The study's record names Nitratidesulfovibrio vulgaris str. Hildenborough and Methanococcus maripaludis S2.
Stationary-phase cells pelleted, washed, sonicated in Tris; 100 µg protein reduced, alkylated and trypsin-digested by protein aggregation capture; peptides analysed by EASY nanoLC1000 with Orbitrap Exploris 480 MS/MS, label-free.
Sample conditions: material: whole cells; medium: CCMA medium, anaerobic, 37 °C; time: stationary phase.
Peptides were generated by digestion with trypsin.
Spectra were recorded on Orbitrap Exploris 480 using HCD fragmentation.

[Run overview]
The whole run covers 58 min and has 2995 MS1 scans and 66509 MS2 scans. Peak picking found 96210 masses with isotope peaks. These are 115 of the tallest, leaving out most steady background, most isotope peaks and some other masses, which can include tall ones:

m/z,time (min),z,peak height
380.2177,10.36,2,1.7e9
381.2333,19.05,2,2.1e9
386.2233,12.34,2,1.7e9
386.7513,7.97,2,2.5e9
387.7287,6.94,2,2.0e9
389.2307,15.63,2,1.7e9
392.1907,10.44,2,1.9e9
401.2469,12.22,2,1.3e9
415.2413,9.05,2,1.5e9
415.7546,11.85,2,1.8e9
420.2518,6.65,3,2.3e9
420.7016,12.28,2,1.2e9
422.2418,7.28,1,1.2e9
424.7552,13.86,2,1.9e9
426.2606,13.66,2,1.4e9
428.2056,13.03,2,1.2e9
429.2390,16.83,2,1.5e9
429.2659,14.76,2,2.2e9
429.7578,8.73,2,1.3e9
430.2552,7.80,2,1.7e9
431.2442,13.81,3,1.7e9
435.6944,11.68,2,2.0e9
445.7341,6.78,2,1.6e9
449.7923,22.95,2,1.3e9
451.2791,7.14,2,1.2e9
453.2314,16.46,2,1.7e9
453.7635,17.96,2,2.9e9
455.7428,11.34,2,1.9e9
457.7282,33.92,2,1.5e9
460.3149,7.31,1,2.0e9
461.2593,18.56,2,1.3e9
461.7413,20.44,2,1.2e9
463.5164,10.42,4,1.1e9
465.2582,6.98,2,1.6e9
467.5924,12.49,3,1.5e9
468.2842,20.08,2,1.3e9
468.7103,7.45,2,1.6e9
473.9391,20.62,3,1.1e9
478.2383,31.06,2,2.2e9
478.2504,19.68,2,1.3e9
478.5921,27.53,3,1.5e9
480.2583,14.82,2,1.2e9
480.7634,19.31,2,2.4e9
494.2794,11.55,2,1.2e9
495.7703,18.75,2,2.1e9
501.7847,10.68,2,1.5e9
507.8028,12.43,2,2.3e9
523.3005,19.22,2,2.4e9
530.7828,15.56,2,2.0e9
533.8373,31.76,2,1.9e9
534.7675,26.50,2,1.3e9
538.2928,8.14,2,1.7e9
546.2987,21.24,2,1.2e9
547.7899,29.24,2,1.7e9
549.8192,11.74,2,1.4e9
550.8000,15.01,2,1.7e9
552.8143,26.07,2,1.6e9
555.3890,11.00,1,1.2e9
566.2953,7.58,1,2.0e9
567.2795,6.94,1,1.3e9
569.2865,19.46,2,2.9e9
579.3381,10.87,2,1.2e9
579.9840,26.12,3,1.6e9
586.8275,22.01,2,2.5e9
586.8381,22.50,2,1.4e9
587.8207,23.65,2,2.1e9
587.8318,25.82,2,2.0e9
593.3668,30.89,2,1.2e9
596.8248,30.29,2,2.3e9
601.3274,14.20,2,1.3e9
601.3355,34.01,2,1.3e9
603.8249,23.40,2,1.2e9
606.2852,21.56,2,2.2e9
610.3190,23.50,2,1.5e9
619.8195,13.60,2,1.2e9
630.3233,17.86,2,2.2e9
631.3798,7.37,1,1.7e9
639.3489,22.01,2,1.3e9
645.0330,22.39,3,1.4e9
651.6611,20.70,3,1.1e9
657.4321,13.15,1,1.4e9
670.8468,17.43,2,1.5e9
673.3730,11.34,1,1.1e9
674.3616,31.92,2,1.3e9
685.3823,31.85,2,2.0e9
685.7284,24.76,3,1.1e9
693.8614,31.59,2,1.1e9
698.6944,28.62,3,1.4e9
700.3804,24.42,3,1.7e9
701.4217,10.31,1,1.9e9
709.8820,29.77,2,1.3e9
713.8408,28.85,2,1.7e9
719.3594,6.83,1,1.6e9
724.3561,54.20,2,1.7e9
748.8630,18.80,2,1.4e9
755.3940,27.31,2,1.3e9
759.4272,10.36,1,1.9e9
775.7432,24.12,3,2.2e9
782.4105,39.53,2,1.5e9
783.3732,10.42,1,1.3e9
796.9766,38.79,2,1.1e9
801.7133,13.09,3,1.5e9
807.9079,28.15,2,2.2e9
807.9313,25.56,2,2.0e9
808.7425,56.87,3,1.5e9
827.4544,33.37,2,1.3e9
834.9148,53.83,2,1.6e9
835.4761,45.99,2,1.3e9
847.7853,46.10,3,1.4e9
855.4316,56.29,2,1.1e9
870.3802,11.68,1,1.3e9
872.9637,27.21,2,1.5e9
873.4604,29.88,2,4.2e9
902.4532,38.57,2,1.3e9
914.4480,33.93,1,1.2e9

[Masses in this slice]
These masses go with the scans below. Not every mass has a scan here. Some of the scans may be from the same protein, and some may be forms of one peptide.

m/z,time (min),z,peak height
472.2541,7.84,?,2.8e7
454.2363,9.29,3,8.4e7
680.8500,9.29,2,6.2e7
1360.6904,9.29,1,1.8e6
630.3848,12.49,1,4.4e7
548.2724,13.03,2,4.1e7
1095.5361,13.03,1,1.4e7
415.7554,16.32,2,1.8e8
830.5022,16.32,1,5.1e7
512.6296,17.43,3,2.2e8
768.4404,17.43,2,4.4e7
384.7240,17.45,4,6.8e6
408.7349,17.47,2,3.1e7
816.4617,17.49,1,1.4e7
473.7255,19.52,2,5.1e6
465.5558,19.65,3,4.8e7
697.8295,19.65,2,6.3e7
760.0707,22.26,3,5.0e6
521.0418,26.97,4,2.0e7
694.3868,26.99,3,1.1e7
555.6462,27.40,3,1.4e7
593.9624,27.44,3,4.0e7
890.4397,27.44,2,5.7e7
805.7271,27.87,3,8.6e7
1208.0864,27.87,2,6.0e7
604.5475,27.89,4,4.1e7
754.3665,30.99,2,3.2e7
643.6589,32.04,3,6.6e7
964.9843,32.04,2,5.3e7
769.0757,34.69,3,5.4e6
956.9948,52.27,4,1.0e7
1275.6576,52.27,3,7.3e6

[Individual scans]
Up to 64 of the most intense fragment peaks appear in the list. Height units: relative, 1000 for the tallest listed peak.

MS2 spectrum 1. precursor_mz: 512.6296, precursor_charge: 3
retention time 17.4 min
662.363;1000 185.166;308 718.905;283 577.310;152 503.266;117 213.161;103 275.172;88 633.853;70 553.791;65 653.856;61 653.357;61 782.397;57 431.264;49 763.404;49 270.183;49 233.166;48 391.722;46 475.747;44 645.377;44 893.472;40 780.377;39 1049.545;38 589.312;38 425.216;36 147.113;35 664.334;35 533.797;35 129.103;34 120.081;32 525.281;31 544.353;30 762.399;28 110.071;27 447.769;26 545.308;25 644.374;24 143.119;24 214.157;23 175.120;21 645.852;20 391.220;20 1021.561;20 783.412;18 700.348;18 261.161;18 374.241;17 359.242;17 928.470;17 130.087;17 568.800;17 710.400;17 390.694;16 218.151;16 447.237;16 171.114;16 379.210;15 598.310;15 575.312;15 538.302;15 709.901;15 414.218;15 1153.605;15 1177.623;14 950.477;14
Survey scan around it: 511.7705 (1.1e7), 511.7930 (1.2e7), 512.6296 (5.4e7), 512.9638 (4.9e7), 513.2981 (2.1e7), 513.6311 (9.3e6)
Ions assigned: y1 +K = 147.113, y2 +A = 218.151, y3 +G = 275.172, y4 +V = 374.241, y5 +G = 431.264, y6 +L = 544.353, y9++ +RGH = 447.769, y11++ +GD = 533.797, y12 +S = 1153.605, y12++ = 577.310, y13++ +L = 633.853, y14++ +G = 662.363, y15++ +L = 718.905, b2 +VL = 213.161, b3 +G = 270.183, y1-H2O = 129.103, y1-NH3 = 130.087, y11-NH3 = 1049.545, y11-NH3++ = 525.281, y12-NH3++ = 568.800, y14-H2O++ = 653.357, y14-NH3++ = 653.856, y15-H2O++ = 709.901, b8-NH3++ = 391.220, a2 = 185.166, int. LG-CO = 143.119, int. LG = 171.114, immonium H = 110.071, y15-H2O++ isotope = 710.400
Leading candidate: VLGLSGDRGHLGVGAK
Est. probability: 99%
Likely also present: AGIHVADALR (2+), giving y1 = 175.120, y3 = 359.242, b4 = 379.210, y5 = 545.308, y6 = 644.374

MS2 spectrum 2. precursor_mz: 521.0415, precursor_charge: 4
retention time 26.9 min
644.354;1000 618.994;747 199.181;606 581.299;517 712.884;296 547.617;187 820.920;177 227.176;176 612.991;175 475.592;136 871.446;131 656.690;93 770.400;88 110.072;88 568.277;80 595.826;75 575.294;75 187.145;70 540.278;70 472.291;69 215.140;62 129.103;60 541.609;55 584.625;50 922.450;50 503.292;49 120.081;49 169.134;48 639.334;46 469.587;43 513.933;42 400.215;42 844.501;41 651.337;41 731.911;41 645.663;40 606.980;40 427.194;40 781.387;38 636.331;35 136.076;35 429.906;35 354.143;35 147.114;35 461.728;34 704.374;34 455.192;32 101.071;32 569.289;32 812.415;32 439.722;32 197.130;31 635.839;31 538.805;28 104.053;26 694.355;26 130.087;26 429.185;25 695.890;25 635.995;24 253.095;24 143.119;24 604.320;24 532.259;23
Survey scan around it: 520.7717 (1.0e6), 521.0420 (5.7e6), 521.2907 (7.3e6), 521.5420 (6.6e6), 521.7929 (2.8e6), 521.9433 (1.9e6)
Ions assigned: y8++ = 503.292, y9++ +A = 538.805, y10++ +N = 595.826, y11++ +P = 644.354, y11+++ = 429.906, y12++ +H = 712.884, y12+++ = 475.592, y13++ +D = 770.400, y13+++ = 513.933, y14++ +T = 820.920, y14+++ = 547.617, y15++ +T = 871.446, y15+++ = 581.299, y16+++ +L = 618.994, y17+++ +I = 656.690, b2 +LI = 227.176, y11-NH3++ = 635.839, y12-NH3++ = 704.374, y14-NH3++ = 812.415, a2 = 199.181, int. LT-CO = 187.145, int. LT-H2O = 197.130, int. LT = 215.140, int. DH = 253.095, int. TDH = 354.143, int. TTDH = 455.192, immonium H = 110.072, immonium F = 120.081, immonium Y = 136.076
Leading candidate: LILTTDHPNAGPFIRYPR
Est. probability: 99%

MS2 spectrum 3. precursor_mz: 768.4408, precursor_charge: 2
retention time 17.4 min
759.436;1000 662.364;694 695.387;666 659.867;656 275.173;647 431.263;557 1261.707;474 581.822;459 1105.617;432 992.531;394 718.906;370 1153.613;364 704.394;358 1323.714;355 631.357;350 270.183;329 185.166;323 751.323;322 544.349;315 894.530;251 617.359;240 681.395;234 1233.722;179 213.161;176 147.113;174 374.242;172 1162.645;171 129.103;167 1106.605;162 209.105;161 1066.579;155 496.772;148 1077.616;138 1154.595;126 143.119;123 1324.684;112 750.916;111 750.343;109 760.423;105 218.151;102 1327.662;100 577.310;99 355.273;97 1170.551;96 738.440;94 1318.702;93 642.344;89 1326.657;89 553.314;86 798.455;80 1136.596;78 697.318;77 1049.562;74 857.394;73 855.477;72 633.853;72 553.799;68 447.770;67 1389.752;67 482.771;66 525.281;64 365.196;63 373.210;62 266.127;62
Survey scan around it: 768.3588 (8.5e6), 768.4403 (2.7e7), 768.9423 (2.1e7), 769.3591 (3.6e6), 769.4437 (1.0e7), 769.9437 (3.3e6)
Same neutral mass as scan 1, in a different charge state and at about the same time. Shared peaks include that scan's y5, y6, y9++, y12, y12++, y13++, y14++ and y15++.
Ions assigned: y1 +K = 147.113, y2 +A = 218.151, y3 +G = 275.173, y4 +V = 374.242, y5 +G = 431.263, y6 +L = 544.349, y9 +RGH = 894.530, y9++ = 447.770, y11 +GD = 1066.579, y12 +S = 1153.613, y12++ = 577.310, y13++ +L = 633.853, y14 +G = 1323.714, y14++ = 662.364, y15++ +L = 718.906, b2 +VL = 213.161, b3 +G = 270.183, b7 = 642.344, b8 +R = 798.455, b9 +G = 855.477, b10 +H = 992.531, b10++ = 496.772, b11 +L = 1105.617, b11++ = 553.314, b12 +G = 1162.645, b12++ = 581.822, b13 +V = 1261.707, b13++ = 631.357, b14++ +G = 659.867, b15++ +A = 695.387, y1-H2O = 129.103, y11-NH3 = 1049.562, y11-NH3++ = 525.281, y12-NH3 = 1136.596, a2 = 185.166, a11 = 1077.616, prec-H2O++ = 759.436, int. GHLG = 365.196
Leading candidate: VLGLSGDRGHLGVGAK
Est. probability: 99%

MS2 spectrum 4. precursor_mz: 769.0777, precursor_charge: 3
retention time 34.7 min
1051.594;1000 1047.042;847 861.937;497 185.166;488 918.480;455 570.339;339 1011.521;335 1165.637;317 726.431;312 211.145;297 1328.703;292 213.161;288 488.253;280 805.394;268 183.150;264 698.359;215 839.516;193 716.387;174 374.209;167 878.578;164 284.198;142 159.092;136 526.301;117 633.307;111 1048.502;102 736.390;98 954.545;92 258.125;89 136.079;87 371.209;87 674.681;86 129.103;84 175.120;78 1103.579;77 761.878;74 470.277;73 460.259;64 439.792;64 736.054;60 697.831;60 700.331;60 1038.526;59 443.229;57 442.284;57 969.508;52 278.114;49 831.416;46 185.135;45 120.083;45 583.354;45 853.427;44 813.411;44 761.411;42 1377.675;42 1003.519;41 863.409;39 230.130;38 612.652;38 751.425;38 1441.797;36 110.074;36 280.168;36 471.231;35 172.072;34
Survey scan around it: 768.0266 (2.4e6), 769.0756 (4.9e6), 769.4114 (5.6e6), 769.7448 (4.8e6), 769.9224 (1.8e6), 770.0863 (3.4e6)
Ions assigned: y1 +R = 175.120, y5 = 716.387, y6 +D = 831.416, y9++ +YRD = 633.307, y10++ +E = 697.831, y11++ +K = 761.878, y12++ +S = 805.394, y13++ +L = 861.937, y14++ +L = 918.480, y15++ +W = 1011.521, y15+++ = 674.681, y16++ +A = 1047.042, y16+++ = 698.359, y17++ +I = 1103.579, y17+++ = 736.054, b2 +VI = 213.161, b3 +A = 284.198, b4 +W = 470.277, y6-H2O = 813.411, y13-NH3++ = 853.427, y16-NH3++ = 1038.526, a2 = 185.166, a4 = 442.284, int. AW-CO = 230.130, int. AW = 258.125, int. IAW = 371.209, immonium Y = 136.079, immonium W = 159.092, y17+++ isotope = 736.390
Leading candidate: VIAWLLSKEYRDDWIQNR
Est. probability: 99%

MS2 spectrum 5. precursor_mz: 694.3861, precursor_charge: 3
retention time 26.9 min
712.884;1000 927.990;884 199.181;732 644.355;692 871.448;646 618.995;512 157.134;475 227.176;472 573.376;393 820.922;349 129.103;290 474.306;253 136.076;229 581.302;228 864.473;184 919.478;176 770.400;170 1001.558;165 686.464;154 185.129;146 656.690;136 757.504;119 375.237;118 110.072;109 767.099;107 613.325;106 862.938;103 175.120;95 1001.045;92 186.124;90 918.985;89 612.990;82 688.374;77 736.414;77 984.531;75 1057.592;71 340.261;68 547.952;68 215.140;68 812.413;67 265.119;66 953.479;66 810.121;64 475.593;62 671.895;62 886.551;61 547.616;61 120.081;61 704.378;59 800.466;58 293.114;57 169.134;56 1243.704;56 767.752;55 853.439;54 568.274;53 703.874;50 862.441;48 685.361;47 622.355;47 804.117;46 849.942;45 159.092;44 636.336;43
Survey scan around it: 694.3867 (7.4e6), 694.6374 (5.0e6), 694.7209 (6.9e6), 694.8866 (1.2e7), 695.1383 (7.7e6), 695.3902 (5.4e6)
The same neutral mass as scan 2, at another charge and at about the same time. The peaks in common include that scan's y11++, y12++, y13++, y14++, y15++, y15+++, y16+++ and y17+++.
Ions assigned: y1 +R = 175.120, y11++ = 644.355, y12++ +H = 712.884, y13++ +D = 770.400, y14++ +T = 820.922, y15++ +T = 871.448, y15+++ = 581.302, y16++ +L = 927.990, y16+++ = 618.995, y17++ +I = 984.531, y17+++ = 656.690, b2 +LI = 227.176, b3 +L = 340.261, y12-NH3++ = 704.378, y14-NH3++ = 812.413, y15-H2O++ = 862.441, y15-NH3++ = 862.938, y16-H2O++ = 918.985, y16-NH3++ = 919.478, a2 = 199.181, int. LT = 215.140, immonium H = 110.072, immonium F = 120.081, immonium Y = 136.076
Leading candidate: LILTTDHPNAGPFIRYPR
Est. probability: 90%
Likely also present: AIYEGKITNWKEVGGKDEAIVVISR (4+), giving b2 = 185.129, y3 = 375.237, y4 = 474.306, y5 = 573.376, y12 = 1243.704

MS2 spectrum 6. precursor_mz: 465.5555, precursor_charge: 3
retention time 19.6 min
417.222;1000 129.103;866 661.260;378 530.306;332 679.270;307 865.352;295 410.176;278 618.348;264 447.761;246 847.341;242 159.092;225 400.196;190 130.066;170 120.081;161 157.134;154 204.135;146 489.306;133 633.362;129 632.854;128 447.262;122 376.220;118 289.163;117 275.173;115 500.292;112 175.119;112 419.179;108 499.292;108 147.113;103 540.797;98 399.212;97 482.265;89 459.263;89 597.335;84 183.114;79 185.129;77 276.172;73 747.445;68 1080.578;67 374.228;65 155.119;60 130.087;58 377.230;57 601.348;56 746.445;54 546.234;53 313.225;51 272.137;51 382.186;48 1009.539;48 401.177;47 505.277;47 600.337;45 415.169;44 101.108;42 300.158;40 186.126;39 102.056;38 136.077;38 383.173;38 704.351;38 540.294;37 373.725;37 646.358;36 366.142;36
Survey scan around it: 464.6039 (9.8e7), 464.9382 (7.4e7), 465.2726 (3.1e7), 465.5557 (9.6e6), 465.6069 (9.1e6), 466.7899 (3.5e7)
Ions assigned: y1 +R = 175.119, y2 +N = 289.163, y3 +Q = 417.222, y4 +I = 530.306, b5 = 679.270, b6 +W = 865.352, y2-NH3 = 272.137, y3-H2O = 399.212, y3-NH3 = 400.196, b4-H2O = 546.234, b5-H2O = 661.260, b6-H2O = 847.341, a1 = 102.056, immonium Y = 136.077, immonium W = 159.092
Leading candidate: EYRDDWIQNR
Est. probability: 99%
Likely also present: KAIADFKELTAGK (3+), giving y1 = 147.113, y2 = 204.135, y3 = 275.173, b3 = 313.225, y4 = 376.220, y5 = 489.306, b5 = 499.292, y6 = 618.348, b6 = 646.358, y7 = 746.445

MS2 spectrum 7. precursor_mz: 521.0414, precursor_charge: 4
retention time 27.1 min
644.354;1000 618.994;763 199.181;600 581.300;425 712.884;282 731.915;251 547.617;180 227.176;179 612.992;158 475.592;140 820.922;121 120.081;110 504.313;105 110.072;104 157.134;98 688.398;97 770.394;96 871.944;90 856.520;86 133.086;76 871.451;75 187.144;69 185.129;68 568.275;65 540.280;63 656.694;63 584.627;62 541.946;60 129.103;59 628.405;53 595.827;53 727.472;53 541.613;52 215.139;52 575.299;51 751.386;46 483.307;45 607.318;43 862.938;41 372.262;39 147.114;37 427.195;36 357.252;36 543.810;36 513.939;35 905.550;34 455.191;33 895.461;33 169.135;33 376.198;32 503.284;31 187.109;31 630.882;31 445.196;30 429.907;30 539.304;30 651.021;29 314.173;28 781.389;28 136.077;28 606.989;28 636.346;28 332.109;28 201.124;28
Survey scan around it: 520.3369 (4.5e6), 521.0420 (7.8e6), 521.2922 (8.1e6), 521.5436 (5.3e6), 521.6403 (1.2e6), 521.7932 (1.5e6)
Same neutral mass as scan 5, in a different charge state and at about the same time. Shared peaks include scan 5's y11++, y12++, y13++, y14++, y15++, y15+++, y16+++ and y17+++.
Ions assigned: y8++ = 503.284, y10++ +NA = 595.827, y11++ +P = 644.354, y11+++ = 429.907, y12++ +H = 712.884, y12+++ = 475.592, y13++ +D = 770.394, y13+++ = 513.939, y14++ +T = 820.922, y14+++ = 547.617, y15++ +T = 871.451, y15+++ = 581.300, y16+++ +L = 618.994, y17+++ +I = 656.694, b2 +LI = 227.176, b17+++ = 636.346, y15-NH3++ = 862.938, b12-NH3++ = 607.318, a2 = 199.181, int. LT-CO = 187.144, int. LT = 215.139, int. TTDH = 455.191, immonium H = 110.072, immonium F = 120.081, immonium Y = 136.077
Leading candidate: LILTTDHPNAGPFIRYPR
Est. probability: 99%

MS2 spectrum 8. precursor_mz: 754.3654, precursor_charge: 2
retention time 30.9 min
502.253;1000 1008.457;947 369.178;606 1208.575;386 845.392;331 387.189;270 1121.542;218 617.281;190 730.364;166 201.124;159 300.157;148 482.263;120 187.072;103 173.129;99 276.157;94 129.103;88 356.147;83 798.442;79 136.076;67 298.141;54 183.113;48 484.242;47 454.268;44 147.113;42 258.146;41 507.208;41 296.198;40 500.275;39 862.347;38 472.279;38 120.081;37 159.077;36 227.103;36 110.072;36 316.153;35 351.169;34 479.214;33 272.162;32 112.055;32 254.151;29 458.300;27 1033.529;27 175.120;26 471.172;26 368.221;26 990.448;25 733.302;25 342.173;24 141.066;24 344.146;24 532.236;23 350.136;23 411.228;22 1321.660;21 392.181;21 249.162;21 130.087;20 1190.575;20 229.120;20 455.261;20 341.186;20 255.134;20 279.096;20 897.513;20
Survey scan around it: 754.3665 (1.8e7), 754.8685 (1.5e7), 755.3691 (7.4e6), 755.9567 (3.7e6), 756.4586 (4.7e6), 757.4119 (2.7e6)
Ions assigned: y1 +K = 147.113, y2 +E = 276.157, y4 +PE = 502.253, y5 +D = 617.281, y6 +I = 730.364, y7 +D = 845.392, y8 +Y = 1008.457, y9 +I = 1121.542, y10 +S = 1208.575, y11 +I = 1321.660, b2 +AD = 187.072, b3 +I = 300.157, b4 +S = 387.189, b5 +I = 500.275, y1-H2O = 129.103, y1-NH3 = 130.087, y2-H2O = 258.146, y4-H2O = 484.242, y8-H2O = 990.448, b4-H2O = 369.178, b5-H2O = 482.263, a2 = 159.077, a3 = 272.162, a5 = 472.279, int. IS-CO = 173.129, int. IS-H2O = 183.113, int. IS = 201.124, int. PE = 227.103, int. DI = 229.120, int. YD = 279.096, int. DIS-H2O = 298.141, int. DIS = 316.153, int. DID = 344.146, int. PEE = 356.147, int. IYD = 392.181, int. DPEE = 471.172, int. SIYD = 479.214, int. YDID = 507.208, immonium Y = 136.076
Leading candidate: ADISIYDIDPEEK
Est. probability: 99%

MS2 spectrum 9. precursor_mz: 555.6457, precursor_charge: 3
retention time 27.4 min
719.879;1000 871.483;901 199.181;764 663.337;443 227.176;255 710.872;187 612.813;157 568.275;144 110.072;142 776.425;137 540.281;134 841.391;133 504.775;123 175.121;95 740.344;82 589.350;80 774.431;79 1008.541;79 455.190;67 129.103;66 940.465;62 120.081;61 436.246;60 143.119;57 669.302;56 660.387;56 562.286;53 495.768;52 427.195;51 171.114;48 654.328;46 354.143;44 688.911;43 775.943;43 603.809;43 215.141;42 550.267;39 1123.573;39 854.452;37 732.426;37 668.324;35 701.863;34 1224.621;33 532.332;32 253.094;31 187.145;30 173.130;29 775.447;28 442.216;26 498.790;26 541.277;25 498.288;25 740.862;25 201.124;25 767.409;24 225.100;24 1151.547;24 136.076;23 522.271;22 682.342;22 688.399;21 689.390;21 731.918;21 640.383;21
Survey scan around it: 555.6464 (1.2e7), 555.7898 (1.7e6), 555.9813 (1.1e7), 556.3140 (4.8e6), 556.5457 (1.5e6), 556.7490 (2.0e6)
Relative to scan 5, this peptide measures about 416.22 Da lighter. The peaks in common include that scan's b2 and y1. Shifted by that mass, divided by the ion's charge: that scan's y11++ to 436.246 (y8++ here), y12++ to 504.775 (y9++ here), y13++ to 562.286 (y10++ here), y14++ to 612.813 (y11++ here), y15++ to 663.337 (y12++ here).
Ions assigned: y1 +R = 175.121, y4 +PFI = 532.332, y5 +G = 589.350, y6 +A = 660.387, y7 +N = 774.431, y8 +P = 871.483, y8++ = 436.246, y9 +H = 1008.541, y9++ = 504.775, y10 +D = 1123.573, y10++ = 562.286, y11 +T = 1224.621, y11++ = 612.813, y12++ +T = 663.337, y13++ +L = 719.879, y14++ +I = 776.425, b2 +LI = 227.176, y8-NH3 = 854.452, y11-H2O++ = 603.809, y12-H2O++ = 654.328, y13-H2O++ = 710.872, y14-H2O++ = 767.409, a2 = 199.181, int. LT-CO = 187.145, int. LT = 215.141, int. DH-CO = 225.100, int. DH = 253.094, int. TDH = 354.143, int. TTDH = 455.190, immonium H = 110.072, immonium F = 120.081
Leading candidate: LILTTDHPNAGPFIR
Est. probability: 99%

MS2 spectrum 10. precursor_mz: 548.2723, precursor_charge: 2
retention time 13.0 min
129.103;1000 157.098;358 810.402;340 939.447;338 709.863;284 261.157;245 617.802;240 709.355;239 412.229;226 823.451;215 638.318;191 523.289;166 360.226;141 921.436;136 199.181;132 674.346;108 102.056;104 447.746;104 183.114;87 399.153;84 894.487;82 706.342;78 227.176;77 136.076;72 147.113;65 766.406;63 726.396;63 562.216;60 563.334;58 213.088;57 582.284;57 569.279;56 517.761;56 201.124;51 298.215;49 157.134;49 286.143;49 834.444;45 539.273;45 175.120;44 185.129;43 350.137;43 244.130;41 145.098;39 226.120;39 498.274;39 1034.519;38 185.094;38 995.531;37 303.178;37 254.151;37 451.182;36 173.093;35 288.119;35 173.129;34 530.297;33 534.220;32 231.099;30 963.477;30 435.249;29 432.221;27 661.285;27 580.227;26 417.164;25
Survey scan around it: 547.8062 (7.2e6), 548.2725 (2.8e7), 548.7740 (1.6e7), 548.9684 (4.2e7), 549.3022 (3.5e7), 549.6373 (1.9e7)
Ions assigned: y1 +K = 147.113, y2 +N = 261.157, y3 +V = 360.226, y4 +Y = 523.289, y5 +D = 638.318, y6 +A = 709.355, y7 +T = 810.402, y8 +E = 939.447, b2 +GV = 157.098, b3 +E = 286.143, y2-NH3 = 244.130, y8-H2O = 921.436, a2 = 129.103, int. TA-CO = 145.098, int. TA = 173.093, int. ET-H2O = 213.088, int. ET = 231.099, int. TAD = 288.119, int. ADY = 350.137, int. ETAD = 417.164, int. TADY = 451.182, immonium E = 102.056, immonium Y = 136.076
Leading candidate: GVETADYVNK
Est. probability: 99%
Likely also present: LLAIAEAEKHHEQR (3+), giving y1 = 175.120, b2 = 227.176, b3 = 298.215, y2 = 303.178, y3 = 432.221, y4 = 569.279, y5 = 706.342, y7 = 963.477, y8 = 1034.519

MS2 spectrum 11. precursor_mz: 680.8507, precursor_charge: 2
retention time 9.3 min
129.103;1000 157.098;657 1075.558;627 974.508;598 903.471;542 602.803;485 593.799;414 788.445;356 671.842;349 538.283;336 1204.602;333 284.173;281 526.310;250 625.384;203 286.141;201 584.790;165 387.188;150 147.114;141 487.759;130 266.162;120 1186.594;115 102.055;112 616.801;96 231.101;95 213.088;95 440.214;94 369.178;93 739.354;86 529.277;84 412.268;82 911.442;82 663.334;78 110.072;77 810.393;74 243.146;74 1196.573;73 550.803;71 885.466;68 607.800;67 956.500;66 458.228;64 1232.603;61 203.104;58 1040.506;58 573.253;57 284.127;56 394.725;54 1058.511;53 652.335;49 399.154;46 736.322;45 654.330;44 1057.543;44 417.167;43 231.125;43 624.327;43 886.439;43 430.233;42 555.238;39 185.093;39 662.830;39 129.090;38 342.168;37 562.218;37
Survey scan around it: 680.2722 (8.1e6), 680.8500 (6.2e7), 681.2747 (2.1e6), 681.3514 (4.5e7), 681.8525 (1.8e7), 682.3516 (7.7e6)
Against scan 10, the neutral mass is about 265.16 Da heavier. The peaks in common include that scan's b2, b3 and y1. Moved by the same mass: that scan's y2 to 526.310 (y4 here), y3 to 625.384 (y5 here), y4 to 788.445 (y6 here), y5 to 903.471 (y7 here), y6 to 974.508 (y8 here).
Ions assigned: y1 +K = 147.114, y2 +H = 284.173, y3 +K = 412.268, y4 +N = 526.310, y5 +V = 625.384, y6 +Y = 788.445, y6++ = 394.725, y7 +D = 903.471, y8 +A = 974.508, y8++ = 487.759, y9 +T = 1075.558, y9++ = 538.283, y10 +E = 1204.602, y10++ = 602.803, y11++ +V = 652.335, b2 +GV = 157.098, b3 +E = 286.141, b4 +T = 387.188, b5 +A = 458.228, b6 +D = 573.253, b7 +Y = 736.322, b11++ = 607.800, y2-H2O = 266.162, y7-H2O = 885.466, y7-NH3 = 886.439, y8-H2O = 956.500, y9-H2O = 1057.543, y9-H2O++ = 529.277, y10-H2O = 1186.594, y10-H2O++ = 593.799, b4-H2O = 369.178, b5-H2O = 440.214, b6-H2O = 555.238, b11-H2O = 1196.573, a2 = 129.103, a5 = 430.233, prec-H2O++ = 671.842, int. NK = 243.146, immonium E = 102.055, immonium H = 110.072
Leading candidate: GVETADYVNKHK
Est. probability: 99%

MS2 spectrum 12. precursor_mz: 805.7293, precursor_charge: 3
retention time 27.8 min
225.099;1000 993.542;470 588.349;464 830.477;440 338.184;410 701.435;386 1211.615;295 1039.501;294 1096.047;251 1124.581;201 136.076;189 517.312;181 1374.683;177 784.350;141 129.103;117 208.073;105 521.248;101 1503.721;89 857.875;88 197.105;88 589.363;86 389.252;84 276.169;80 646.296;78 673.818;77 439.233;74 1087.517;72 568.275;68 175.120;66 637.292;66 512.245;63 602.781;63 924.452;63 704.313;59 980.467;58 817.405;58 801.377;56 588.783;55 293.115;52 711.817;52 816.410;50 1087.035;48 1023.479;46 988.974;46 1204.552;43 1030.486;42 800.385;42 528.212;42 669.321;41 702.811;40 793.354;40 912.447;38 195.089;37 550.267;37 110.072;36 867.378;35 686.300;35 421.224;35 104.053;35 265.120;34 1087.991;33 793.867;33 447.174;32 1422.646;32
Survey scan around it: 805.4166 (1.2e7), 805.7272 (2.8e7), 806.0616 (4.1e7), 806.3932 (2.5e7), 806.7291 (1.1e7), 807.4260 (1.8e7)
Ions assigned: y1 +R = 175.120, y2 +T = 276.169, y3 +I = 389.252, y4 +Q = 517.312, y5 +A = 588.349, y6 +I = 701.435, y7 +E = 830.477, y8 +Y = 993.542, y9 +M = 1124.581, y10 +S = 1211.615, y11 +Y = 1374.683, y12 +E = 1503.721, y13++ +K = 816.410, y15++ +TD = 924.452, y16++ +E = 988.974, y17++ +T = 1039.501, y18++ +I = 1096.047, b2 +SH = 225.099, b3 +I = 338.184, b4 +T = 439.233, b5 +E = 568.275, b6 +T = 669.321, b7 +D = 784.350, b8 +K = 912.447, b9++ +E = 521.248, b10 +Y = 1204.552, b10++ = 602.781, b11++ +S = 646.296, b12++ +M = 711.817, b13++ +Y = 793.354, b14++ +E = 857.875, y16-NH3++ = 980.467, y17-H2O++ = 1030.486, y18-H2O++ = 1087.035, y18-NH3++ = 1087.517, b4-H2O = 421.224, b5-H2O = 550.267, b9-H2O = 1023.479, b9-H2O++ = 512.245, b11-H2O++ = 637.292, b12-H2O++ = 702.811, a2 = 197.105, int. EY-CO = 265.120, int. EY = 293.115, int. TETD = 447.174, immonium M = 104.053, immonium H = 110.072, immonium Y = 136.076
Leading candidate: SHITETDKEYSMYEIAQITR
Est. probability: 99%

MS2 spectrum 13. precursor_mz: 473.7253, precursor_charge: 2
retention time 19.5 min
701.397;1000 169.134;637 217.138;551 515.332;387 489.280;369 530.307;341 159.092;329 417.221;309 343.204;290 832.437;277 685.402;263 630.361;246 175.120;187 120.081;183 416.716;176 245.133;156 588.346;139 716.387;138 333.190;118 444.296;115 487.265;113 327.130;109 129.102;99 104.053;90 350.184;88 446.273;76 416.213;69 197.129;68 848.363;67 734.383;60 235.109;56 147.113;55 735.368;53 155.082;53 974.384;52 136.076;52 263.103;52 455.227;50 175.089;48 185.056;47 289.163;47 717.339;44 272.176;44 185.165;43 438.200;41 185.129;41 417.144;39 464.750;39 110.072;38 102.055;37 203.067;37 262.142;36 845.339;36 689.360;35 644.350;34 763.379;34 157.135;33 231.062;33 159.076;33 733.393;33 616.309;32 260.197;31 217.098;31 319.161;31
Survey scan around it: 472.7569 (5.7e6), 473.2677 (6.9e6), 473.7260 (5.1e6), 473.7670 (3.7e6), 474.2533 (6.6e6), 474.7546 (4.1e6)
Compared with scan 6, this peptide measures about 448.21 Da lighter. The peaks in common include that scan's y1, y2, y3 and y4. Shifted by that mass: scan 6's b5 to 231.062 (b2 here), b6 to 417.144 (b3 here).
Ions assigned: y1 +R = 175.120, y2 +N = 289.163, y3 +Q = 417.221, y4 +I = 530.307, y5 +W = 716.387, y6++ +D = 416.213, b2 +DD = 231.062, b3 +W = 417.144, y5-NH3++ = 350.184, a2 = 203.067, immonium W = 159.092
Leading candidate: DDWIQNR
Est. probability: 99%
Likely also present: LMADAGIVR (2+), giving b2 = 245.133, y4 = 444.296, y5 = 515.332, y6 = 630.361, y7 = 701.397, y8 = 832.437

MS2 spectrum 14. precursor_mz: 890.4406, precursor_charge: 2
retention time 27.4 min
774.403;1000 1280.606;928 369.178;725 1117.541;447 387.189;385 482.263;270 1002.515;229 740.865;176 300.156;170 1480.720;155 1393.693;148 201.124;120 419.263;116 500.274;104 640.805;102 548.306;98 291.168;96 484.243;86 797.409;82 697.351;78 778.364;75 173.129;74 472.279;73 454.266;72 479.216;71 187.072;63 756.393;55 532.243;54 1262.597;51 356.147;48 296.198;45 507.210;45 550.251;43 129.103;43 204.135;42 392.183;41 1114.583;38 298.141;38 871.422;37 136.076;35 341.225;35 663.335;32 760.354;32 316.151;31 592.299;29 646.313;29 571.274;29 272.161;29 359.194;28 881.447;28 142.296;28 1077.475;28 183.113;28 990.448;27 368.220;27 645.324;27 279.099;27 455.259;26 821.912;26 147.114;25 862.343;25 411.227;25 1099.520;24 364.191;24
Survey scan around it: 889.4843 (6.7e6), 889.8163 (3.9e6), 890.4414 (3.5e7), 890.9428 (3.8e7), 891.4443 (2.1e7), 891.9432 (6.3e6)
Against scan 8, this peptide measures about 272.15 Da heavier. Recurring here: scan 8's b2, b3, b4, b5 and y1. Shifted by that mass: that scan's y2 to 548.306 (y5 here), y4 to 774.403 (y7 here), y6 to 1002.515 (y9 here), y7 to 1117.541 (y10 here), y8 to 1280.606 (y11 here).
Ions assigned: y1 +K = 147.114, y2 +G = 204.135, y3 +S = 291.168, y4 +K = 419.263, y5 +E = 548.306, y7 +PE = 774.403, y9 +ID = 1002.515, y10 +D = 1117.541, y11 +Y = 1280.606, y11++ = 640.805, y12 +I = 1393.693, y12++ = 697.351, y13 +S = 1480.720, y13++ = 740.865, y14++ +I = 797.409, b2 +AD = 187.072, b3 +I = 300.156, b4 +S = 387.189, b5 +I = 500.274, b6 +Y = 663.335, b7 +D = 778.364, y1-H2O = 129.103, y7-H2O = 756.393, y8-H2O = 871.422, y11-H2O = 1262.597, b4-H2O = 369.178, b5-H2O = 482.263, b6-H2O = 645.324, b7-H2O = 760.354, a3 = 272.161, a4 = 359.194, a5 = 472.279, int. IS-CO = 173.129, int. IS-H2O = 183.113, int. IS = 201.124, int. YD = 279.099, int. DIS-H2O = 298.141, int. DIS = 316.151, int. PEE = 356.147, int. SIY = 364.191, int. IYD = 392.183, int. SIYD = 479.216, int. PEEK = 484.243, int. YDID = 507.210, int. PEEKS = 571.274, immonium Y = 136.076
Leading candidate: ADISIYDIDPEEKSGK
Est. probability: 99%

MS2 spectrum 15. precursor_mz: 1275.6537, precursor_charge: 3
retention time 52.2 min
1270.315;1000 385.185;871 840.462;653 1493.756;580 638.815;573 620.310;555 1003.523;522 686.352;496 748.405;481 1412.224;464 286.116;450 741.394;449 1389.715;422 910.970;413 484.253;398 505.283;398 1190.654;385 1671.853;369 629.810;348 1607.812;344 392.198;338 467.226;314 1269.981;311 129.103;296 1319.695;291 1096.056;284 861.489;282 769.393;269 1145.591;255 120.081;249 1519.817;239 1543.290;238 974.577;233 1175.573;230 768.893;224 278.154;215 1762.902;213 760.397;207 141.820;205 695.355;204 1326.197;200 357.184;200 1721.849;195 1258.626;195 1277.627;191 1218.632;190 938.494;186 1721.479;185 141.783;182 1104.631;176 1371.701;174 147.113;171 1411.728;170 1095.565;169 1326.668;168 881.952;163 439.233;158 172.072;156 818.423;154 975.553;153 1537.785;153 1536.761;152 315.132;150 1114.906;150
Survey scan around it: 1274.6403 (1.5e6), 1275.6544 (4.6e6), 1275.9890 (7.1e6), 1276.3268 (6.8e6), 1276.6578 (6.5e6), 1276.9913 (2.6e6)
Ions assigned: y1 +K = 147.113, y2 +M = 278.154, y3 +N = 392.198, y4 +L = 505.283, y5 +D = 620.310, y6 +K = 748.405, y7 +L = 861.489, y8 +L = 974.577, y10 +SE = 1190.654, y11 +E = 1319.695, y13 +SL = 1519.817, y15 +NE = 1762.902, y15++ = 881.952, y16++ +I = 938.494, y19++ +NAE = 1095.565, y21++ +FV = 1218.632, y25++ = 1411.728, b2 +NG = 172.072, b3 +N = 286.116, b4 +V = 385.185, b5 +V = 484.253, b7 +KE = 741.394, b8 +V = 840.462, b9 +Y = 1003.523, b11 +GD = 1175.573, b12++ +T = 638.815, b13 +I = 1389.715, b13++ = 695.355, b14++ +F = 768.893, b15++ +V = 818.423, b17++ +NA = 910.970, y1-H2O = 129.103, b5-NH3 = 467.226, b12-H2O++ = 629.810, b13-H2O = 1371.701, b13-H2O++ = 686.352, prec-NH3+++ = 1269.981, int. NAE = 315.132, immonium F = 120.081, b14++ isotope = 769.393, prec-NH3+++ isotope = 1270.315, y25++ isotope = 1412.224
Leading candidate: NGNVVKEVYGDTIFVNAEINESLESELLKDLNMK
Est. probability: 99%

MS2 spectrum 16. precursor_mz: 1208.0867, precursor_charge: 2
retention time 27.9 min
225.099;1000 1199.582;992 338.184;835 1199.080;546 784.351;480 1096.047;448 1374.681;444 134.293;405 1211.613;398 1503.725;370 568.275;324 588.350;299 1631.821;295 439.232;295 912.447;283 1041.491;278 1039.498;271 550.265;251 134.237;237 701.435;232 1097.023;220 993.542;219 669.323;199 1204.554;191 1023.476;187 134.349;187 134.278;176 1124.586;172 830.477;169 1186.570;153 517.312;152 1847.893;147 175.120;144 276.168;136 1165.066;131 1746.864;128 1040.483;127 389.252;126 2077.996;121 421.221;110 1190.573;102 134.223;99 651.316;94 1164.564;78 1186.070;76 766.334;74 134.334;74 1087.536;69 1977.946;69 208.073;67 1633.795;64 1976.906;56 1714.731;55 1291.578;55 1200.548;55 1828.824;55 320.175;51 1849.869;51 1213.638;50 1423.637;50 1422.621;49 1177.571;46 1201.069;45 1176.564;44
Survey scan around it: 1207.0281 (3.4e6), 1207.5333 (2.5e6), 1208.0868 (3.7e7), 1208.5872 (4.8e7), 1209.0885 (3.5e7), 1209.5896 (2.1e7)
The same neutral mass as scan 12, at another charge and at about the same time. The peaks in common include that scan's y7, y8, y9, y10, y11, y12, y17++ and y18++.
Ions assigned: y1 +R = 175.120, y2 +T = 276.168, y3 +I = 389.252, y4 +Q = 517.312, y5 +A = 588.350, y6 +I = 701.435, y7 +E = 830.477, y8 +Y = 993.542, y9 +M = 1124.586, y10 +S = 1211.613, y11 +Y = 1374.681, y12 +E = 1503.725, y13 +K = 1631.821, y15 +TD = 1847.893, y17 +TE = 2077.996, y17++ = 1039.498, y18++ +I = 1096.047, y19++ +H = 1164.564, b2 +SH = 225.099, b3 +I = 338.184, b4 +T = 439.232, b5 +E = 568.275, b6 +T = 669.323, b7 +D = 784.351, b8 +K = 912.447, b9 +E = 1041.491, b10 +Y = 1204.554, b11 +S = 1291.578, b12 +M = 1422.621, b14 +YE = 1714.731, b3-H2O = 320.175, b4-H2O = 421.221, b5-H2O = 550.265, b6-H2O = 651.316, b7-H2O = 766.334, b9-H2O = 1023.476, a10 = 1176.564, prec-H2O++ = 1199.080, y19++ isotope = 1165.066, a10 isotope = 1177.571, prec-H2O++ isotope = 1199.582
Leading candidate: SHITETDKEYSMYEIAQITR
Est. probability: 99%

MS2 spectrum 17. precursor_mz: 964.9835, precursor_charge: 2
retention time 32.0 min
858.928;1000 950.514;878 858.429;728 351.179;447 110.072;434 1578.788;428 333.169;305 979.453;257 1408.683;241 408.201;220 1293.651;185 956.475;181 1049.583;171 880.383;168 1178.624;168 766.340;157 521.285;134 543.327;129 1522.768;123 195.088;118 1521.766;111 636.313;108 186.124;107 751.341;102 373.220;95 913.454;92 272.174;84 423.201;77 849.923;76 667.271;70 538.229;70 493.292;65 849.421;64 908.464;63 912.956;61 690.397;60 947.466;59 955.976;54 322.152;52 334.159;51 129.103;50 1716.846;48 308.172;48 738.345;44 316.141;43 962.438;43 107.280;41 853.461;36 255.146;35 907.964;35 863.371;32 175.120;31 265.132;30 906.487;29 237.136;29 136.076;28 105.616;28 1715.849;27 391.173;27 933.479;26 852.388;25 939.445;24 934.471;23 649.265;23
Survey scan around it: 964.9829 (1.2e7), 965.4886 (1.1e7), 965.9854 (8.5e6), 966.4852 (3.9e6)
Ions assigned: y1 +R = 175.120, y2 +P = 272.174, y3 +T = 373.220, y5 +GI = 543.327, y6 +F = 690.397, y7 +Y = 853.461, y8 +P = 950.514, y9 +V = 1049.583, y10 +E = 1178.624, y11 +D = 1293.651, y12 +D = 1408.683, y13 +L = 1521.766, y14 +G = 1578.788, y15 +H = 1715.849, y15++ = 858.429, y16++ +V = 907.964, b3 +NVH = 351.179, b4 +G = 408.201, b5 +L = 521.285, b6 +D = 636.313, b7 +D = 751.341, b8 +E = 880.383, b9 +V = 979.453, y2-NH3 = 255.146, y8-NH3 = 933.479, y15-H2O++ = 849.421, b3-H2O = 333.169, b4-NH3 = 391.173, a2 = 186.124, a5 = 493.292, a8 = 852.388, prec-H2O++ = 955.976, prec-NH3++ = 956.475, int. HG = 195.088, int. VH = 237.136, int. HGL = 308.172, int. HGLD = 423.201, immonium H = 110.072, immonium Y = 136.076, y15-H2O++ isotope = 849.923, y15++ isotope = 858.928, y16++ isotope = 908.464, y13 isotope = 1522.768, y15 isotope = 1716.846
Leading candidate: NVHGLDDEVPYFGITPR
Est. probability: 99%

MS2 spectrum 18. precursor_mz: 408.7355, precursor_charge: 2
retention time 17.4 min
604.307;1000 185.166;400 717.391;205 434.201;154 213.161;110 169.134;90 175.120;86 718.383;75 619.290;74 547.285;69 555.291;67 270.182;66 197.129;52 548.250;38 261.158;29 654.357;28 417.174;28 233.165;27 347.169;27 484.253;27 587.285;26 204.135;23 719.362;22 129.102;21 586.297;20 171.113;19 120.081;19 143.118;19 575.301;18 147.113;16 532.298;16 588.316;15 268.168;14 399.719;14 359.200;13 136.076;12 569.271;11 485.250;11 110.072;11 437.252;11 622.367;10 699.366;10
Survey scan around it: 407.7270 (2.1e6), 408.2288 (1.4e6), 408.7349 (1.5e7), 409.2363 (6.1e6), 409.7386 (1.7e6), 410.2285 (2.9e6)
Against scan 1, the neutral mass is about 719.41 Da lighter. The peaks in common include that scan's b2 and b3. Shifted by that mass, divided by the ion's charge: that scan's y12 to 434.201 (y4 here), y15++ to 359.200 (y7++ here).
Ions assigned: y1 +R = 175.120, y3 +GD = 347.169, y4 +S = 434.201, y5 +L = 547.285, y6 +G = 604.307, y7 +L = 717.391, y7++ = 359.200, b2 +VL = 213.161, b3 +G = 270.182, y4-NH3 = 417.174, y6-H2O = 586.297, y6-NH3 = 587.285, a2 = 185.166, int. LG-CO = 143.118, int. LG = 171.113
Leading candidate: VLGLSGDR
Est. probability: 99%

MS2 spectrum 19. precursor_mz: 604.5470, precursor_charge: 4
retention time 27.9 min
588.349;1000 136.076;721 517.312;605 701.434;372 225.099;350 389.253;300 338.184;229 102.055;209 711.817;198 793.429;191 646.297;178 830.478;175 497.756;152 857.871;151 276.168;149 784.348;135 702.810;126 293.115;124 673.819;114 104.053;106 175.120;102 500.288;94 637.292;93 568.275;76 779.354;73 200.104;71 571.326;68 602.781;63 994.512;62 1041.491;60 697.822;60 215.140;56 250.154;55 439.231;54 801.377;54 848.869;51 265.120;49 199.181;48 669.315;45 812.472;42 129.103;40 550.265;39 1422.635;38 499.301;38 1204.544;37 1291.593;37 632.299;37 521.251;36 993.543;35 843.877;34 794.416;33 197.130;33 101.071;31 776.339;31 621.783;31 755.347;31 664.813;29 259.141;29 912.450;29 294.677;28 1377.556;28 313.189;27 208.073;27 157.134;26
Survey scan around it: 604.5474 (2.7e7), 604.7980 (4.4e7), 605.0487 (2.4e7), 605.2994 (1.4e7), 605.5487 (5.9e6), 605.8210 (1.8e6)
The same neutral mass as scan 16, in a different charge state and at about the same time. Recurring here: scan 16's y1, y2, y3, y4, y5, y6, y7 and y8.
Ions assigned: y1 +R = 175.120, y2 +T = 276.168, y3 +I = 389.253, y4 +Q = 517.312, y5 +A = 588.349, y5++ = 294.677, y6 +I = 701.434, y7 +E = 830.478, y8 +Y = 993.543, b2 +SH = 225.099, b3 +I = 338.184, b4 +T = 439.231, b5 +E = 568.275, b7 +TD = 784.348, b8 +K = 912.450, b9 +E = 1041.491, b9++ = 521.251, b10 +Y = 1204.544, b10++ = 602.781, b11 +S = 1291.593, b11++ = 646.297, b12 +M = 1422.635, b12++ = 711.817, b14++ +YE = 857.871, y2-NH3 = 259.141, y4-H2O = 499.301, y4-NH3 = 500.288, y4-H2O++ = 250.154, y5-NH3 = 571.326, y7-H2O = 812.472, b5-H2O = 550.265, b11-H2O++ = 637.292, b12-H2O++ = 702.810, b14-H2O++ = 848.869, int. IT-H2O = 197.130, int. AQ = 200.104, int. IT = 215.140, int. EY-CO = 265.120, int. EY = 293.115, int. IAQ = 313.189, immonium Q = 101.071, immonium E = 102.055, immonium M = 104.053, immonium Y = 136.076
Leading candidate: SHITETDKEYSMYEIAQITR
Est. probability: 99%

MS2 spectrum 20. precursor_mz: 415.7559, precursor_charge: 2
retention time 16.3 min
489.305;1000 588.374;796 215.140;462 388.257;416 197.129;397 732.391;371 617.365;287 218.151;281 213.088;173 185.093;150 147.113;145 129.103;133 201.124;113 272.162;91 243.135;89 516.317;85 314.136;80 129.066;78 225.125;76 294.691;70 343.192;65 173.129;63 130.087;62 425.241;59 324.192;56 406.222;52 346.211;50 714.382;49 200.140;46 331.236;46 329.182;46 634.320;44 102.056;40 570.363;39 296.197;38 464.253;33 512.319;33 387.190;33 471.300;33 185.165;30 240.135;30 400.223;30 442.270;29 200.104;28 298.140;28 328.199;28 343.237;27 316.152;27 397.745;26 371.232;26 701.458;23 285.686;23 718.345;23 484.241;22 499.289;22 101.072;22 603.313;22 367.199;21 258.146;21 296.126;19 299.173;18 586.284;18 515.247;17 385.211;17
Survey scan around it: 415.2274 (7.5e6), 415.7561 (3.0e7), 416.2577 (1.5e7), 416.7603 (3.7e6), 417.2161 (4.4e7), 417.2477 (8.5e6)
Ions assigned: y1 +K = 147.113, y2 +A = 218.151, y3 +L = 331.236, y4 +G = 388.257, y5 +T = 489.305, y6 +V = 588.374, y6++ = 294.691, y7 +I = 701.458, b2 +EI = 243.135, y1-H2O = 129.103, y1-NH3 = 130.087, y2-H2O = 200.140, y2-NH3 = 201.124, y4-NH3 = 371.232, y6-H2O = 570.363, y6-H2O++ = 285.686, b2-H2O = 225.125, b3-H2O = 324.192, b4-H2O = 425.241, a1 = 102.056, a2 = 215.140, int. VTG-H2O = 240.135, int. VTG = 258.146, int. TGL = 272.162
Leading candidate: EIVTGLAK
Est. probability: 99%

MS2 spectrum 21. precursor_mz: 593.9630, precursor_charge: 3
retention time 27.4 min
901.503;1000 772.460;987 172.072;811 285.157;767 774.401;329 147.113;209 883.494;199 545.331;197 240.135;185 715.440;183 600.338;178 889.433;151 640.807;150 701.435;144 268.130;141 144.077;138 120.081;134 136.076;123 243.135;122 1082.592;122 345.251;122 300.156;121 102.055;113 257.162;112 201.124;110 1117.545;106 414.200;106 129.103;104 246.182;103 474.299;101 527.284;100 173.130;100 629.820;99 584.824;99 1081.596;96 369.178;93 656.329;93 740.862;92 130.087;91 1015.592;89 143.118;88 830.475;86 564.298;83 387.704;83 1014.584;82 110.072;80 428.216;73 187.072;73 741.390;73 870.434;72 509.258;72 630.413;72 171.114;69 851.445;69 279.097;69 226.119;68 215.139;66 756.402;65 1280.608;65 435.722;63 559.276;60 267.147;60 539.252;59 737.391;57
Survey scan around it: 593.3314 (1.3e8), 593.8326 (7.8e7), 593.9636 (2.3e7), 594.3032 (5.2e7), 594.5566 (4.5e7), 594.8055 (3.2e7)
The same neutral mass as scan 14, in a different charge state and at about the same time. Recurring here: that scan's b2, b3, y1, y7, y10, y11, y11++ and y13++.
Ions assigned: y1 +K = 147.113, y7 = 774.401, y7++ = 387.704, y8 +D = 889.433, y10 +DI = 1117.545, y10++ = 559.276, y11 +Y = 1280.608, y11++ = 640.807, y13++ +SI = 740.862, b2 +AD = 187.072, b3 +I = 300.156, y1-H2O = 129.103, y1-NH3 = 130.087, b4-H2O = 369.178, immonium E = 102.055, immonium Y = 136.076
Leading candidate: ADISIYDIDPEEKSGK
Est. probability: 90%
Likely also present: NGLEGGLAEVVK (2+), giving b2 = 172.072, y2 = 246.182, b3 = 285.157, y3 = 345.251, b4 = 414.200, y5 = 545.331, y7 = 715.440, y8 = 772.460, y9 = 901.503, y10 = 1014.584

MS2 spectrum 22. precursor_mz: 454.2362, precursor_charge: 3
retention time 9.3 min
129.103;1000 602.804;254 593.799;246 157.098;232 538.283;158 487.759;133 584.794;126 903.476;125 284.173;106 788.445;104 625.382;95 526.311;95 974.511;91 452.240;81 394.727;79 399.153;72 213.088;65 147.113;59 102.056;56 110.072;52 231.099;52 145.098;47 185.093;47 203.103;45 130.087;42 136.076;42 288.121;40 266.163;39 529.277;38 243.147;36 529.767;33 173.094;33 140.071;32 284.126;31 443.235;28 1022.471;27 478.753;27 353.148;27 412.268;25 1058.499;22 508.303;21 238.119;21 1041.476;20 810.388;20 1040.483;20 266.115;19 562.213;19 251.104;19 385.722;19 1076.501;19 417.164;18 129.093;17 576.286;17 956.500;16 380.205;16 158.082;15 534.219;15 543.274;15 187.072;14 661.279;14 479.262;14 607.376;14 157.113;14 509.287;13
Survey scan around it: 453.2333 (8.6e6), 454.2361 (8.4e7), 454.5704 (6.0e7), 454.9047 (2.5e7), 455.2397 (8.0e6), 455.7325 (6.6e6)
The same neutral mass as scan 11, at another charge and at about the same time. Recurring here: that scan's y5, y6, y6++, y7, y8, y8++, y9++ and y10++.
Ions assigned: y1 +K = 147.113, y2 +H = 284.173, y3 +K = 412.268, y4 +N = 526.311, y5 +V = 625.382, y6 +Y = 788.445, y6++ = 394.727, y7 +D = 903.476, y7++ = 452.240, y8 +A = 974.511, y8++ = 487.759, y9++ +T = 538.283, y10++ +E = 602.804, b2 +GV = 157.098, y1-NH3 = 130.087, y2-H2O = 266.163, y4-H2O = 508.303, y4-NH3 = 509.287, y7-H2O++ = 443.235, y8-H2O = 956.500, y8-H2O++ = 478.753, y9-H2O++ = 529.277, y9-NH3++ = 529.767, y10-H2O++ = 593.799, a2 = 129.103, int. TA-CO = 145.098, int. TA = 173.094, int. AD = 187.072, int. ET-CO = 203.103, int. ET-H2O = 213.088, int. ET = 231.099, int. NK = 243.147, int. TAD = 288.121, int. NKH = 380.205, int. ETAD = 417.164, immonium E = 102.056, immonium H = 110.072, immonium Y = 136.076
Leading candidate: GVETADYVNKHK
Est. probability: 99%

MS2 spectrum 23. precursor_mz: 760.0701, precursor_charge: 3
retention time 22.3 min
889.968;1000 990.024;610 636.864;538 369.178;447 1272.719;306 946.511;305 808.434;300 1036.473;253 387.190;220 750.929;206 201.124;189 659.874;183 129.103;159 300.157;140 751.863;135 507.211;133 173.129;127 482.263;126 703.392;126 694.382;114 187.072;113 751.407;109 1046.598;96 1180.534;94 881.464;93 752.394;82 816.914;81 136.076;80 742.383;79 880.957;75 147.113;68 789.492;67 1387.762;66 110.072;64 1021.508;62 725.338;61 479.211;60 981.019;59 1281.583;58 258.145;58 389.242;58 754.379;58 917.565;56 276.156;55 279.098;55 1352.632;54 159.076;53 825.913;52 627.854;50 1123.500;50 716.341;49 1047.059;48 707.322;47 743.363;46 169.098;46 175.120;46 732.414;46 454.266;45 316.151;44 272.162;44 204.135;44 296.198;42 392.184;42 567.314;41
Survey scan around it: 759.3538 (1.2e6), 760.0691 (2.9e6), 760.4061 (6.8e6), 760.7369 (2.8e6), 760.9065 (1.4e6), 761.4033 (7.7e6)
Against scan 21, the neutral mass is about 498.32 Da heavier. Shared peaks include that scan's b2, b3 and y1. Moved by the same mass, divided by the ion's charge: that scan's y7 to 1272.719 (y11 here), y7++ to 636.864 (y11++ here), y8 to 1387.762 (y12 here), y10++ to 808.434 (y14++ here), y11++ to 889.968 (y15++ here).
Ions assigned: y1 +K = 147.113, y2 +E = 276.156, y3 +I = 389.242, y7 = 789.492, y11 = 1272.719, y11++ = 636.864, y12 +D = 1387.762, y12++ = 694.382, y13++ +I = 750.929, y14++ +D = 808.434, y15++ +Y = 889.968, y16++ +I = 946.511, y17++ +S = 990.024, b2 +AD = 187.072, b3 +I = 300.157, b4 +S = 387.190, y1-H2O = 129.103, y2-H2O = 258.145, y11-H2O++ = 627.854, y15-H2O++ = 880.957, y17-H2O++ = 981.019, b4-H2O = 369.178, b5-H2O = 482.263, a2 = 159.076, a3 = 272.162, int. IS-CO = 173.129, int. IS = 201.124, int. YD = 279.098, int. DIS = 316.151, int. IYD = 392.184, int. YDID = 507.211, immonium Y = 136.076, y15-H2O++ isotope = 881.464
Leading candidate: ADISIYDIDPEEKSGKKIEK
Est. probability: 99%

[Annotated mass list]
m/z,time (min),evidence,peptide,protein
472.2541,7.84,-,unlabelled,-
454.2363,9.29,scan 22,GVETADYVNKHK,fwdA
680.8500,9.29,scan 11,GVETADYVNKHK,fwdA
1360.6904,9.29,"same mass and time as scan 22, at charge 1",GVETADYVNKHK,fwdA
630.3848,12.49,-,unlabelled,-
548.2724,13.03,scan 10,GVETADYVNK,fwdA
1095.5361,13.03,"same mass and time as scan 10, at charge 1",GVETADYVNK,fwdA
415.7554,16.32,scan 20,EIVTGLAK,fwdA
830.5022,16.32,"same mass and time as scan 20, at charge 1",EIVTGLAK,fwdA
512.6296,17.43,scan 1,VLGLSGDRGHLGVGAK,fwdA
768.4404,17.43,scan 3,VLGLSGDRGHLGVGAK,fwdA
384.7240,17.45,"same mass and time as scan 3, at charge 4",VLGLSGDRGHLGVGAK,fwdA
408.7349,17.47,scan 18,VLGLSGDR,fwdA
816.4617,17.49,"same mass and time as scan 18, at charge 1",VLGLSGDR,fwdA
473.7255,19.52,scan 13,DDWIQNR,fwdA
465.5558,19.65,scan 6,EYRDDWIQNR,fwdA
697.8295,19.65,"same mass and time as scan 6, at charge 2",EYRDDWIQNR,fwdA
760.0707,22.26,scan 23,ADISIYDIDPEEKSGKKIEK,fwdA
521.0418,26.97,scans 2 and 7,LILTTDHPNAGPFIRYPR,fwdA
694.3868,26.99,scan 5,LILTTDHPNAGPFIRYPR,fwdA
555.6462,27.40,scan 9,LILTTDHPNAGPFIR,fwdA
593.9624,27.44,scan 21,ADISIYDIDPEEKSGK,fwdA
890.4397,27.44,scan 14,ADISIYDIDPEEKSGK,fwdA
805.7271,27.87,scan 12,SHITETDKEYSMYEIAQITR,fwdA
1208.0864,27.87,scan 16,SHITETDKEYSMYEIAQITR,fwdA
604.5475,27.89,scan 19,SHITETDKEYSMYEIAQITR,fwdA
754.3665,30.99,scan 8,ADISIYDIDPEEK,fwdA
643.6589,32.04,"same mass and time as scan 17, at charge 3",NVHGLDDEVPYFGITPR,fwdA
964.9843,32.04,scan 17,NVHGLDDEVPYFGITPR,fwdA
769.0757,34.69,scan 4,VIAWLLSKEYRDDWIQNR,fwdA
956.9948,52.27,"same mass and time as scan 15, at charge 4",NGNVVKEVYGDTIFVNAEINESLESELLKDLNMK,fwdA
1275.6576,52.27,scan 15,NGNVVKEVYGDTIFVNAEINESLESELLKDLNMK,fwdA

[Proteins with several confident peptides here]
- Scans 1, 2, 3, 4, 5, 6, 7, 8, 9, 10, 11, 12, 13, 14, 15, 16, 17, 18, 19, 20, 21, 22 and 23: 16 peptides of Tungsten containing formylmethanofuran dehydrogenase, subunit A (fwdA, Q6LXU8, Methanococcus maripaludis). These scans cover residues 193-217, 289-300, 379-414, 423-442, 448-483 and 501-534 of its 567 residues.